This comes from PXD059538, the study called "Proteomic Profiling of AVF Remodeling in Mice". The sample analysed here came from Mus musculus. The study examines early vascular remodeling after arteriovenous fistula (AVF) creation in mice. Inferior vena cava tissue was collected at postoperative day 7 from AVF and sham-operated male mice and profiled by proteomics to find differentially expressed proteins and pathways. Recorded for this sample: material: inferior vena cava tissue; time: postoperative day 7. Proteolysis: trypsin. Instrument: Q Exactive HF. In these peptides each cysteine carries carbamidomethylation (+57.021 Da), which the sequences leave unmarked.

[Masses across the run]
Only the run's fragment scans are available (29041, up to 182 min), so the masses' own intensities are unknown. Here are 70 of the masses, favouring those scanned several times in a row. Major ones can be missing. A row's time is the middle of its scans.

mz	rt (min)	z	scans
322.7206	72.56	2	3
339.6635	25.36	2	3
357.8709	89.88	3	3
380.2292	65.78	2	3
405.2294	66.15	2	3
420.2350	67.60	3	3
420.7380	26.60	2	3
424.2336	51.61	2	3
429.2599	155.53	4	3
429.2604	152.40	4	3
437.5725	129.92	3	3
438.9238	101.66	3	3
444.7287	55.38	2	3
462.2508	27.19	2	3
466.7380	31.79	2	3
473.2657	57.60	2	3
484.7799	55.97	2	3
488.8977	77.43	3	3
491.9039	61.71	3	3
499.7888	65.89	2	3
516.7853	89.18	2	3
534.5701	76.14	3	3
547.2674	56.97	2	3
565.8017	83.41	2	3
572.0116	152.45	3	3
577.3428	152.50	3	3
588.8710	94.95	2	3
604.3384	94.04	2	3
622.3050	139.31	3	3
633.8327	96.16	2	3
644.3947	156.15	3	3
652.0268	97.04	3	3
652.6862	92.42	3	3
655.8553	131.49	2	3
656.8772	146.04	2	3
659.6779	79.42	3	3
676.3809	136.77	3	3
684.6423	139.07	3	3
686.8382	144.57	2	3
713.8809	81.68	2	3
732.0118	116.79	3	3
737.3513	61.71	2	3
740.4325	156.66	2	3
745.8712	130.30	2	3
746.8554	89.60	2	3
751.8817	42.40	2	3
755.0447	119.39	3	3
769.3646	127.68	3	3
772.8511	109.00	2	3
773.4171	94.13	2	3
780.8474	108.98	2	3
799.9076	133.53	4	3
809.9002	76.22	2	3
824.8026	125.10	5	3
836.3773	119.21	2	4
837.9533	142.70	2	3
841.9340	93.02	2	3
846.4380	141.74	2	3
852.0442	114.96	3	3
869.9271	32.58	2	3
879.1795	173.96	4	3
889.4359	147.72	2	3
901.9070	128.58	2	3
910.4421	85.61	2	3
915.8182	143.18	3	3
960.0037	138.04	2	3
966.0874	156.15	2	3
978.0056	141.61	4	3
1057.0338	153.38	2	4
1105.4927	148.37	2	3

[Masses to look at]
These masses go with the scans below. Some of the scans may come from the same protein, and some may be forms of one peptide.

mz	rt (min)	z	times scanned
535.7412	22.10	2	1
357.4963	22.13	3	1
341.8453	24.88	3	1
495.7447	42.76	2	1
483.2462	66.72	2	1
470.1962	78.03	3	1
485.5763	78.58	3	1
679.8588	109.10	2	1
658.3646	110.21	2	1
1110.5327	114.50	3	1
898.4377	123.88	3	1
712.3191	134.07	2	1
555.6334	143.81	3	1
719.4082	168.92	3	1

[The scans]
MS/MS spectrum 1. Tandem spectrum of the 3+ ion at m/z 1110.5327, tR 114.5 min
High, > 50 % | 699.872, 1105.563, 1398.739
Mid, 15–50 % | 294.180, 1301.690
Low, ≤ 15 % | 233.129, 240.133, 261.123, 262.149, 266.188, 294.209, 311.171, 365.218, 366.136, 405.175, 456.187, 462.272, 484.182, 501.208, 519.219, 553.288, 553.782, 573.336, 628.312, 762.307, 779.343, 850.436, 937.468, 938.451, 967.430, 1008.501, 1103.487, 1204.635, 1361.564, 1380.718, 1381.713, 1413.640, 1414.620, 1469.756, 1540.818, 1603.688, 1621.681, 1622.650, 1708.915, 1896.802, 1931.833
Fragment ions: no ion series assigned
Interpretation: none found

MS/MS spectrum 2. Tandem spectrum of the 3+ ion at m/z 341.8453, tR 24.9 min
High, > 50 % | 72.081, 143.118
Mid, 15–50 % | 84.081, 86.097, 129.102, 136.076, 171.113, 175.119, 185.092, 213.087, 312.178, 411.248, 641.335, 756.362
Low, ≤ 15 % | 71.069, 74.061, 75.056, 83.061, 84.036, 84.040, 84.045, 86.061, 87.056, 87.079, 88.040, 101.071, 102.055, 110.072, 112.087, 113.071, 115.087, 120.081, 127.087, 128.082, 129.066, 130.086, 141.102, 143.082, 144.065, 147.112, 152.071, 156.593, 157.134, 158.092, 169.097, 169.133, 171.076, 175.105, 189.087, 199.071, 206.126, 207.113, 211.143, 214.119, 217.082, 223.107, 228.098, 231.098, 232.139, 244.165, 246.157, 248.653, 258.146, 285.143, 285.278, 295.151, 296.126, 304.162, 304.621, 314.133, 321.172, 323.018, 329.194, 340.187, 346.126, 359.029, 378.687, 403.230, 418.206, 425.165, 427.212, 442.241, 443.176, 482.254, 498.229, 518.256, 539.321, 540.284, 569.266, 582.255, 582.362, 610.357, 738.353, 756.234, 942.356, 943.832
Fragment ions: 175.119 y1 +R, 312.178 y2 +H, 156.593 y2++, 411.248 y3 +V, 206.126 y3++, 540.284 y4 +E, 641.335 y5 +T, 321.172 y5++, 756.362 y6 +D, 378.687 y6++, 427.212 y7++ +P, 285.143 y7+++, 171.113 b2 +VA, 158.092 y1-NH3, 295.151 y2-NH3, 738.353 y6-H2O, 418.206 y7-H2O++, 143.118 a2, 141.102 AP-CO internal, 169.097 AP internal, 185.092 PD-CO internal, 189.087 DT-CO internal, 199.071 DT-H2O internal, 213.087 PD internal, 217.082 DT internal, 231.098 TE internal, 296.126 PDT-H2O internal, 314.133 PDT internal, 346.126 DTE internal, 443.176 PDTE internal, 72.081 immonium V, 74.061 immonium T, 84.045 immonium E-H2O, 88.040 immonium D, 102.055 immonium E, 110.072 immonium H, 112.087 immonium R-NH3
Interpretation: VAPDTEVHR
Assignment confidence: 0.99
Not ruled out: none found
Protein: Chondroitin sulfate proteoglycan 4 (Cspg4, Q8VHY0)

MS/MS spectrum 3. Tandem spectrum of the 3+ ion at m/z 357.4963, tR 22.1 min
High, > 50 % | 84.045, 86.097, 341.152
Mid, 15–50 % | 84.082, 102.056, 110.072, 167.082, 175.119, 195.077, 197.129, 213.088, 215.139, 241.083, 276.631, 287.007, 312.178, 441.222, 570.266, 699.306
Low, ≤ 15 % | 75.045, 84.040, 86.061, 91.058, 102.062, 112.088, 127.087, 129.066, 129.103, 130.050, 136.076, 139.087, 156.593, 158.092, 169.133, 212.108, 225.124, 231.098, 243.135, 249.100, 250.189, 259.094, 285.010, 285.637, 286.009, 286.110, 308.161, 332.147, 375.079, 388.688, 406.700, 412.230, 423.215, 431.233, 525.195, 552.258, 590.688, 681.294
Fragment ions: 175.119 y1 +R, 312.178 y2 +H, 156.593 y2++, 441.222 y3 +E, 570.266 y4 +E, 285.637 y4++, 699.306 y5 +E, 406.700 y6++ +L, 259.094 b2 +EE, 158.092 y1-NH3, 423.215 y3-H2O, 212.108 y3-H2O++, 552.258 y4-H2O, 276.631 y4-H2O++, 681.294 y5-H2O, 341.152 y5-H2O++, 241.083 b2-H2O, 102.056 a1, 231.098 a2, 215.139 EL-CO internal, 225.124 EL-H2O internal, 243.135 EL internal, 525.195 EEEH internal, 84.045 immonium E-H2O, 86.097 immonium L/I, 110.072 immonium H, 112.088 immonium R-NH3
Interpretation: EELEEEHR
Assignment confidence: 0.99
Not ruled out: none found
Protein: Matrix-remodeling-associated protein 7 (Mxra7, Q9CZH7)

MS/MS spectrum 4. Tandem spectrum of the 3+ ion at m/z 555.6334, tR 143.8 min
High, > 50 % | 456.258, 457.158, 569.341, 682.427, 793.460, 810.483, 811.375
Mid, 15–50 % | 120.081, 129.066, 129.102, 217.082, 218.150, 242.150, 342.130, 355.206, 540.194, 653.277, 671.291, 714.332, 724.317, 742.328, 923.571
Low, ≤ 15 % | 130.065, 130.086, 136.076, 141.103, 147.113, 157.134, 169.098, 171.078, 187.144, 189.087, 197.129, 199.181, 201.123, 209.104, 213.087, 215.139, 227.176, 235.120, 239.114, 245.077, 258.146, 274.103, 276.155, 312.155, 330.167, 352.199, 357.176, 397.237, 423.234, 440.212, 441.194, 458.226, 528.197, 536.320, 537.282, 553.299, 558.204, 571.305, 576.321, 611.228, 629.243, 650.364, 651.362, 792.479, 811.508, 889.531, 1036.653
Fragment ions: 147.113 y1 +K, 218.150 y2 +A, 355.206 y3 +H, 456.258 y4 +T, 569.341 y5 +L, 682.427 y6 +L, 810.483 y7 +Q, 923.571 y8 +I, 1036.653 y9 +L, 169.098 b2 +AP, 528.197 b5 +DED, 629.243 b6 +T, 742.328 b7 +L, 129.102 y1-H2O, 130.086 y1-NH3, 201.123 y2-NH3, 792.479 y7-H2O, 793.460 y7-NH3, 397.237 y7-NH3++, 611.228 b6-H2O, 724.317 b7-H2O, 141.103 a2, 714.332 a7, 187.144 TL-CO internal, 189.087 DT-CO internal, 197.129 TL-H2O internal, 199.181 LI-CO internal, 209.104 HA internal, 213.087 PD internal, 215.139 TL internal, 217.082 DT internal, 227.176 LI internal, 239.114 TH internal, 242.150 IQ internal, 245.077 DE internal, 312.155 DTL-H2O internal, 330.167 DTL internal, 342.130 PDE internal, 352.199 LTH internal, 423.234 LTHA internal, 457.158 PDED internal, 558.204 PDEDT internal, 671.291 PDEDTL internal
Interpretation: APDEDTLIQLLTHAK
Assignment confidence: 0.99
Not ruled out: none found
Protein: Peptidyl-tRNA hydrolase 2, mitochondrial (Ptrh2, Q8R2Y8)

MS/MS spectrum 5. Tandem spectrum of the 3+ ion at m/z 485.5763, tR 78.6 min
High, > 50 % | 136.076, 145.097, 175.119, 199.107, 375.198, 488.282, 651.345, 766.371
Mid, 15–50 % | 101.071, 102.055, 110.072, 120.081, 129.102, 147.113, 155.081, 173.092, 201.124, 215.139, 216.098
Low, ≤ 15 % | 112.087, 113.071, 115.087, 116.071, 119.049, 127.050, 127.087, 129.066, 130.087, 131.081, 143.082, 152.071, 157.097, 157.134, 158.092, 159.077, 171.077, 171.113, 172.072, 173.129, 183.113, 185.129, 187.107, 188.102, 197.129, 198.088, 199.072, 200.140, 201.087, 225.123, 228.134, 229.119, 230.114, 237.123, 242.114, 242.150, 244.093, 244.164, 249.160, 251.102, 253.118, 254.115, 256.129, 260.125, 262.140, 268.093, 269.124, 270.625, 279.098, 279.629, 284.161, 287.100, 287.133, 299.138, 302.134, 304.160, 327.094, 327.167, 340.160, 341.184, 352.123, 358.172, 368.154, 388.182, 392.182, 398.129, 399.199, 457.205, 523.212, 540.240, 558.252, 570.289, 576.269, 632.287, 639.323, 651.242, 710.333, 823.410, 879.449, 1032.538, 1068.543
Fragment ions: 175.119 y1 +R, 304.160 y2 +E, 375.198 y3 +A, 188.102 y3++, 488.282 y4 +I, 651.345 y5 +Y, 766.371 y6 +D, 879.449 y7 +L, 173.092 b2 +TA, 260.125 b3 +S, 388.182 b4 +Q, 576.269 b6 +ST, 158.092 y1-NH3, 287.133 y2-NH3, 358.172 y3-NH3, 155.081 b2-H2O, 242.114 b3-H2O, 457.205 b5-H2O, 558.252 b6-H2O, 145.097 a2, 131.081 AS-CO internal, 157.134 IA-CO internal, 159.077 AS internal, 185.129 IA internal, 197.129 TL-H2O internal, 198.088 SQ-H2O internal, 201.087 AE internal, 201.124 LD-CO internal, 215.139 TL internal, 216.098 SQ internal, 229.119 LD internal, 251.102 DY-CO internal, 279.098 DY internal, 392.182 LDY internal, 101.071 immonium Q, 102.055 immonium E, 112.087 immonium R-NH3, 136.076 immonium Y
Interpretation: TASQSTLDYIAER
Assignment confidence: 0.99
Not ruled out: none found
Protein: C-type lectin domain family 1 member B (Clec1b, Q9JL99)

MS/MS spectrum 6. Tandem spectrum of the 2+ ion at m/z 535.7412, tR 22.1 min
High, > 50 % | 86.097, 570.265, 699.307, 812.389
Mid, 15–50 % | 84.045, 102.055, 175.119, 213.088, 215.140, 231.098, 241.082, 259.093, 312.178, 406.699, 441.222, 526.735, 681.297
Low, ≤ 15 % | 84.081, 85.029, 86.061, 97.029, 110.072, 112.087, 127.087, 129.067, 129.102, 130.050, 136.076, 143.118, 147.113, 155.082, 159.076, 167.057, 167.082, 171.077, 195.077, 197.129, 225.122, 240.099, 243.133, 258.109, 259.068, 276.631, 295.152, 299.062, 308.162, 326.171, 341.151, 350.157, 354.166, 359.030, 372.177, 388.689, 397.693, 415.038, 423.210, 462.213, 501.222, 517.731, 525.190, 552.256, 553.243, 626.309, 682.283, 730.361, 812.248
The same neutral mass as scan 3, in a different charge state and at about the same time. Recurring here: scan 3's b2, y1, y2, y3, y4, y5 and y6++.
Fragment ions: 175.119 y1 +R, 312.178 y2 +H, 441.222 y3 +E, 570.265 y4 +E, 699.307 y5 +E, 350.157 y5++, 812.389 y6 +L, 406.699 y6++, 259.093 b2 +EE, 372.177 b3 +L, 501.222 b4 +E, 295.152 y2-NH3, 423.210 y3-H2O, 552.256 y4-H2O, 553.243 y4-NH3, 276.631 y4-H2O++, 681.297 y5-H2O, 682.283 y5-NH3, 341.151 y5-H2O++, 397.693 y6-H2O++, 462.213 y7-H2O++, 241.082 b2-H2O, 354.166 b3-H2O, 102.055 a1, 231.098 a2, 526.735 parent-H2O++, 215.140 EL-CO internal, 225.122 EL-H2O internal, 243.133 EL internal, 84.045 immonium E-H2O, 86.097 immonium L/I, 110.072 immonium H, 112.087 immonium R-NH3
Interpretation: EELEEEHR
Assignment confidence: 0.99
Not ruled out: none found
Protein: Matrix-remodeling-associated protein 7 (Mxra7, Q9CZH7)

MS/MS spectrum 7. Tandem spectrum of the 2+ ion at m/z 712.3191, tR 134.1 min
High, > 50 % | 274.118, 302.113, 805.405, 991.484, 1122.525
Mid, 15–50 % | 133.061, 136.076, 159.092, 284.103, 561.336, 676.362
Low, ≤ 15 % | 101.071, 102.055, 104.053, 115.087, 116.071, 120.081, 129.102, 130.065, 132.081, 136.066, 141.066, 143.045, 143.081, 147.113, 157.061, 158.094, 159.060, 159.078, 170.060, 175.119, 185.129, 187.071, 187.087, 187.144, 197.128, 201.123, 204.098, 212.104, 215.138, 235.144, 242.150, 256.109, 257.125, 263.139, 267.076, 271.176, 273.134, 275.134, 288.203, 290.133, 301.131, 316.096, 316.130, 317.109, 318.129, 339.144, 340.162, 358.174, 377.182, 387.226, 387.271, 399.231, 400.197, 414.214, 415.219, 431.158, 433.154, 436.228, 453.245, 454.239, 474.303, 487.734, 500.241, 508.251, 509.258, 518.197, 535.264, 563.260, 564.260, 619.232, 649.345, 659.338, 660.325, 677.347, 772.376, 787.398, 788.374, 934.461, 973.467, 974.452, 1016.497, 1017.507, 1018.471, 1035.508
Fragment ions: 175.119 y1 +R, 288.203 y2 +L, 387.271 y3 +V, 474.303 y4 +S, 561.336 y5 +S, 676.362 y6 +D, 805.405 y7 +E, 991.484 y8 +W, 1122.525 y9 +M, 302.113 b2 +DW, 433.154 b3 +M, 619.232 b4 +W, 158.094 y1-NH3, 271.176 y2-NH3, 659.338 y6-NH3, 787.398 y7-H2O, 788.374 y7-NH3, 973.467 y8-H2O, 974.452 y8-NH3, 487.734 y8-NH3++, 284.103 b2-H2O, 274.118 a2, 290.133 WM-CO internal, 316.130 WE internal, 318.129 WM internal, 387.226 SSVL internal, 431.158 WED internal, 102.055 immonium E, 104.053 immonium M, 159.092 immonium W
Interpretation: DWMWEDSSVLR
Assignment confidence: 0.99
Not ruled out: none found
Protein: C-type lectin domain family 1 member B (Clec1b, Q9JL99)

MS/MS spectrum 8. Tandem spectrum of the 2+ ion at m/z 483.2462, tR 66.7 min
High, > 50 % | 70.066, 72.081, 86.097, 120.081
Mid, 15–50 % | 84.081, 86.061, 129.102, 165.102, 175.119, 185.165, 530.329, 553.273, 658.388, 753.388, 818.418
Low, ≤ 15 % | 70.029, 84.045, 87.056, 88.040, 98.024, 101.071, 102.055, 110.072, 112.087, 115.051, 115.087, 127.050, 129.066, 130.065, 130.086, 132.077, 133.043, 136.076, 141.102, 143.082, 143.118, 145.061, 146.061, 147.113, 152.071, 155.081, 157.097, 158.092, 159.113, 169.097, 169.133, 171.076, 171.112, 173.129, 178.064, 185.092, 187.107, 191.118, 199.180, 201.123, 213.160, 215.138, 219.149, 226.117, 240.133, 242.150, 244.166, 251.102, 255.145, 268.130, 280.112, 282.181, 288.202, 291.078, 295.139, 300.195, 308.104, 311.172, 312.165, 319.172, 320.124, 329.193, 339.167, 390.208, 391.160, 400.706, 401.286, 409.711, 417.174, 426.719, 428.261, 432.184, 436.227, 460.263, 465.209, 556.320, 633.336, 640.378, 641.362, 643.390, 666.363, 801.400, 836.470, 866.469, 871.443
Fragment ions: 175.119 y1 +R, 288.202 y2 +I, 401.286 y3 +L, 530.329 y4 +E, 658.388 y5 +Q, 818.418 y6 +C, 409.711 y6++, 308.104 b2 +FC, 158.092 y1-NH3, 640.378 y5-H2O, 641.362 y5-NH3, 400.706 y6-H2O++, 280.112 a2, 84.045 immonium E-H2O, 86.097 immonium L/I, 101.071 immonium Q, 102.055 immonium E, 112.087 immonium R-NH3, 120.081 immonium F, 133.043 immonium C(cam)
Interpretation: FCQELIR
Assignment confidence: 0.99
Not ruled out: none found
Protein: C-type lectin domain family 1 member B (Clec1b, Q9JL99)

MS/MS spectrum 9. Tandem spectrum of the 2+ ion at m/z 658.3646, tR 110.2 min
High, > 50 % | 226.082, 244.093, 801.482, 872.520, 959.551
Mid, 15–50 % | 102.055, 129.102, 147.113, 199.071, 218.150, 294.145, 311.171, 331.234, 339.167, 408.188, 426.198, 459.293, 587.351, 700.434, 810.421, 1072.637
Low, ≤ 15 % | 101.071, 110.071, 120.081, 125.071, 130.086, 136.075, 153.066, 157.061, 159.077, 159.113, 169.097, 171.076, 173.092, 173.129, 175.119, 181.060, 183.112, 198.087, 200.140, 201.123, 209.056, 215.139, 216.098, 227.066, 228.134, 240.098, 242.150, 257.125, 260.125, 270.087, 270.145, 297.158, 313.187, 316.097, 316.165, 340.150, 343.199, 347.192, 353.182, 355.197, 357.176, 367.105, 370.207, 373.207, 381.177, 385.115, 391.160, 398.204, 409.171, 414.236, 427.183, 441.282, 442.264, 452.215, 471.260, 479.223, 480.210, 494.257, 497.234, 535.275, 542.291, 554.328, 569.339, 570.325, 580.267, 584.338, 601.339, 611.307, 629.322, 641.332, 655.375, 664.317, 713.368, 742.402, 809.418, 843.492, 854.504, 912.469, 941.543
Fragment ions: 147.113 y1 +K, 218.150 y2 +A, 331.234 y3 +L, 459.293 y4 +Q, 587.351 y5 +Q, 700.434 y6 +L, 801.482 y7 +T, 872.520 y8 +A, 959.551 y9 +S, 1072.637 y10 +L, 244.093 b2 +EN, 357.176 b3 +L, 129.102 y1-H2O, 130.086 y1-NH3, 200.140 y2-H2O, 201.123 y2-NH3, 441.282 y4-H2O, 442.264 y4-NH3, 570.325 y5-NH3, 854.504 y8-H2O, 941.543 y9-H2O, 226.082 b2-H2O, 227.066 b2-NH3, 339.167 b3-H2O, 340.150 b3-NH3, 426.198 b4-H2O, 427.183 b4-NH3, 497.234 b5-H2O, 102.055 a1, 216.098 a2, 159.077 SA internal, 173.092 AT internal, 215.139 TL internal, 228.134 NL internal, 242.150 LQ internal, 257.125 QQ internal, 260.125 SAT internal, 313.187 QLA internal, 343.199 TLQ internal, 370.207 LQQ internal, 373.207 LSAT internal, 414.236 ATLQ internal, 101.071 immonium Q
Interpretation: ENLSATLQQLAK
Assignment confidence: 0.99
Not ruled out: none found
Protein: C-type lectin domain family 1 member B (Clec1b, Q9JL99)

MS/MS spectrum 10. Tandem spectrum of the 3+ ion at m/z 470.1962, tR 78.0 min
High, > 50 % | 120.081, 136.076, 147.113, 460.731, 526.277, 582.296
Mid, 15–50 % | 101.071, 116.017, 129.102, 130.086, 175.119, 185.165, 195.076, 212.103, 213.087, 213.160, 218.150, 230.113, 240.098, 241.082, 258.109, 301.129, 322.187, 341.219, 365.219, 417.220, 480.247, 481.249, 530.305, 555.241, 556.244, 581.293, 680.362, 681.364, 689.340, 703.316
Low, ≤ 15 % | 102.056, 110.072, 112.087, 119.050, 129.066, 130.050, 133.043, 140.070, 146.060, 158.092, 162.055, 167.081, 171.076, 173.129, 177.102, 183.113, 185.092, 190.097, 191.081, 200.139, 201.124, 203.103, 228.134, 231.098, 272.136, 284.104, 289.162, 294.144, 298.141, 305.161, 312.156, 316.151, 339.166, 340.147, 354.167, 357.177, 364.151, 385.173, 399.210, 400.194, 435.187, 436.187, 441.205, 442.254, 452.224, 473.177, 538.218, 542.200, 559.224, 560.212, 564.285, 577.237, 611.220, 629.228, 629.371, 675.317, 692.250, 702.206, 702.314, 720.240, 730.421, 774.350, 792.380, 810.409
Fragment ions: 175.119 y1 +R, 322.187 y2 +F, 526.277 y4 +GF, 689.340 y5 +Y, 301.129 b2 +YH, 473.177 b4 +GD, 560.212 b5 +S, 720.240 b6 +C, 158.092 y1-NH3, 305.161 y2-NH3, 452.224 y3-NH3, 542.200 b5-H2O, 692.250 a6, 110.072 immonium H, 112.087 immonium R-NH3, 120.081 immonium F, 133.043 immonium C(cam), 136.076 immonium Y
Interpretation: YHGDSCYGFFR
Assignment confidence: 0.99
Not ruled out: none found
Protein: C-type lectin domain family 1 member B (Clec1b, Q9JL99)

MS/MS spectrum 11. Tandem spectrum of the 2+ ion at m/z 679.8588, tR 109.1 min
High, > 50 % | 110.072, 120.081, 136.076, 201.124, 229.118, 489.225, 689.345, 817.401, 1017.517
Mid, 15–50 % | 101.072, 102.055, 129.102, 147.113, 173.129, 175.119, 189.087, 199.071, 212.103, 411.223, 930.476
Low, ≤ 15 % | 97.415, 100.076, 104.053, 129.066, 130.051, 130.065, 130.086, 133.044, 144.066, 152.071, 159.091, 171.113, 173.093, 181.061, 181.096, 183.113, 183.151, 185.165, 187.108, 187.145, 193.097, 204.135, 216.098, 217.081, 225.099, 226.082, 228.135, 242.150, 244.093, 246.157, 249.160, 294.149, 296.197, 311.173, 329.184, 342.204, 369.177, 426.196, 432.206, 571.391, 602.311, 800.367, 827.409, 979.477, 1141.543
Fragment ions: 175.119 y1 +R, 432.206 y3 +PC, 489.225 y4 +G, 602.311 y5 +L, 689.345 y6 +S, 817.401 y7 +Q, 930.476 y8 +I, 1017.517 y9 +S, 229.118 b2 +LD, 342.204 b3 +I, 800.367 y7-NH3, 411.223 b4-H2O, 201.124 a2, 171.113 LG internal, 216.098 QS internal, 242.150 IQ internal, 311.173 SIQ-H2O internal, 329.184 SIQ internal, 101.072 immonium Q, 133.044 immonium C(cam)
Interpretation: LDISIQSLGPCR
Assignment confidence: 0.99
Not ruled out: none found
Protein: Agrin (Agrn, A2ASQ1)

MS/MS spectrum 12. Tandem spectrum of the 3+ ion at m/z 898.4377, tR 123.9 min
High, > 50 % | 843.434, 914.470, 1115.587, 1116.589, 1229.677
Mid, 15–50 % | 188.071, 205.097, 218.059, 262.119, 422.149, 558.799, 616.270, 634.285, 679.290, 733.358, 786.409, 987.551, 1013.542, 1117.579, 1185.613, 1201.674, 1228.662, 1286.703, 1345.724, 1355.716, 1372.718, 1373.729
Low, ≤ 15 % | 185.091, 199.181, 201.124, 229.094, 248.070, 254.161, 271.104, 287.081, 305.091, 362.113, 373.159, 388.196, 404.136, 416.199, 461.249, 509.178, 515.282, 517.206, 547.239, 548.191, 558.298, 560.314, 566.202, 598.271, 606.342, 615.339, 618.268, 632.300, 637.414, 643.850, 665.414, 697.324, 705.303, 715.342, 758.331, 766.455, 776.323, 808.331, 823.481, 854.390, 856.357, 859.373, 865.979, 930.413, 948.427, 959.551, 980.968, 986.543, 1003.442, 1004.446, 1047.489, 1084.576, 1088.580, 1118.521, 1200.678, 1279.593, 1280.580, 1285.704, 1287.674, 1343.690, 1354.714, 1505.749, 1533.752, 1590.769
Fragment ions: 461.249 y4, 560.314 y5 +V, 786.409 y7 +PE, 843.434 y8 +G, 914.470 y9 +A, 1013.542 y10 +V, 1084.576 y11 +A, 1185.613 y12 +T, 1343.690 y14 +SA, 980.968 y21++, 634.285 b7, 733.358 b8 +V, 1279.593 b14, 373.159 b4-H2O, 517.206 b6-H2O, 616.270 b7-H2O, 715.342 b8-H2O, 262.119 a3
Interpretation: SMATSGVVPGGGFMASATAVAGPEVQTGR
Assignment confidence: 0.90
Not ruled out: none found
Protein: EGF-containing fibulin-like extracellular matrix protein 1 (Efemp1, Q8BPB5)

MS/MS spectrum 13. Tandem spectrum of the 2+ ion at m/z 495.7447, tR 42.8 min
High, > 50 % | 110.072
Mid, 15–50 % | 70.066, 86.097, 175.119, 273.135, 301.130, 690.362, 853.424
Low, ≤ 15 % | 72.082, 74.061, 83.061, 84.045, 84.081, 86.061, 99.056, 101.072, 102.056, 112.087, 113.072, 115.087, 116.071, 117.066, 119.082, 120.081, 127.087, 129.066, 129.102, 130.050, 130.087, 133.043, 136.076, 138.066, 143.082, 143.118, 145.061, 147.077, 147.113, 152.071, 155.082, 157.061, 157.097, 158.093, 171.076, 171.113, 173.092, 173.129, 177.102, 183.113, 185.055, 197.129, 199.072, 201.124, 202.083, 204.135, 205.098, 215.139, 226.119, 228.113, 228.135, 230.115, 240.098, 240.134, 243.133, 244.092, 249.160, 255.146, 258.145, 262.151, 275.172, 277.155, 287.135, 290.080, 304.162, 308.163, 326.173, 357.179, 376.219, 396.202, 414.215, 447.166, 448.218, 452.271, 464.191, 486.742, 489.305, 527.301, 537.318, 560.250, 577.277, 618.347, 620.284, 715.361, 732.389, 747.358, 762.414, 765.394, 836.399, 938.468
Fragment ions: 175.119 y1 +R, 304.162 y2 +E, 464.191 y3 +C, 577.277 y4 +I, 690.362 y5 +L, 853.424 y6 +Y, 301.130 b2 +HY, 414.215 b3 +L, 527.301 b4 +I, 158.093 y1-NH3, 287.135 y2-NH3, 447.166 y3-NH3, 560.250 y4-NH3, 836.399 y6-NH3, 396.202 b3-H2O, 255.146 b4-H2O++, 273.135 a2, 486.742 parent-H2O++, 249.160 YL-CO internal, 277.155 YL internal, 290.080 CE internal, 84.045 immonium E-H2O, 86.097 immonium L/I, 102.056 immonium E, 110.072 immonium H, 112.087 immonium R-NH3, 133.043 immonium C(cam), 136.076 immonium Y
Interpretation: HYLICER
Assignment confidence: 0.99
Not ruled out: none found
Protein: C-type lectin domain family 1 member B (Clec1b, Q9JL99)

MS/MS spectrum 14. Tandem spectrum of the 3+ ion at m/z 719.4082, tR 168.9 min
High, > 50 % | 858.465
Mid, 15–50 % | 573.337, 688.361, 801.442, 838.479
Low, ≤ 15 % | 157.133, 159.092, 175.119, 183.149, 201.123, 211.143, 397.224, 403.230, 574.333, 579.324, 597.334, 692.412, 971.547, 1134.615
Fragment ions: 175.119 y1 +R, 403.230 y3 +VE, 573.337 y5 +GI, 688.361 y6 +D, 801.442 y7 +L, 858.465 y8 +G, 971.547 y9 +L, 1134.615 y10 +Y, 157.133 a2, 183.149 LP-CO internal, 201.123 LS internal, 211.143 LP internal, 397.224 PLW internal, 597.334 PLWLS internal, 159.092 immonium W
Interpretation: ALPLWLSLQYLGLDGIVER
Assignment confidence: 0.90
Not ruled out: none found
Protein: Pyridoxal-dependent decarboxylase domain-containing protein 1 (Pdxdc1, Q99K01)

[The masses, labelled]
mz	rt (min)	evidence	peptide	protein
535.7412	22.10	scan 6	EELEEEHR	Mxra7
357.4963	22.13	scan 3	EELEEEHR	Mxra7
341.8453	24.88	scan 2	VAPDTEVHR	Cspg4
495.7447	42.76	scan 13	HYLICER	Clec1b
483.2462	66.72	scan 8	FCQELIR	Clec1b
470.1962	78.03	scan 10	YHGDSCYGFFR	Clec1b
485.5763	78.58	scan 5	TASQSTLDYIAER	Clec1b
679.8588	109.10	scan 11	LDISIQSLGPCR	Agrn
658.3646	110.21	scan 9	ENLSATLQQLAK	Clec1b
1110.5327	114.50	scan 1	not assigned	-
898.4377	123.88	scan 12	SMATSGVVPGGGFMASATAVAGPEVQTGR	Efemp1
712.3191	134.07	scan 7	DWMWEDSSVLR	Clec1b
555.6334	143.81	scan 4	APDEDTLIQLLTHAK	Ptrh2
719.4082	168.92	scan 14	ALPLWLSLQYLGLDGIVER	Pdxdc1

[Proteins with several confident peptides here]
- Scans 5, 7, 8, 9, 10 and 13: 6 peptides of C-type lectin domain family 1 member B (Clec1b, Q9JL99). These scans cover residues 66-77, 79-85, 108-118, 140-152, 169-179 and 212-218 of its 229 residues.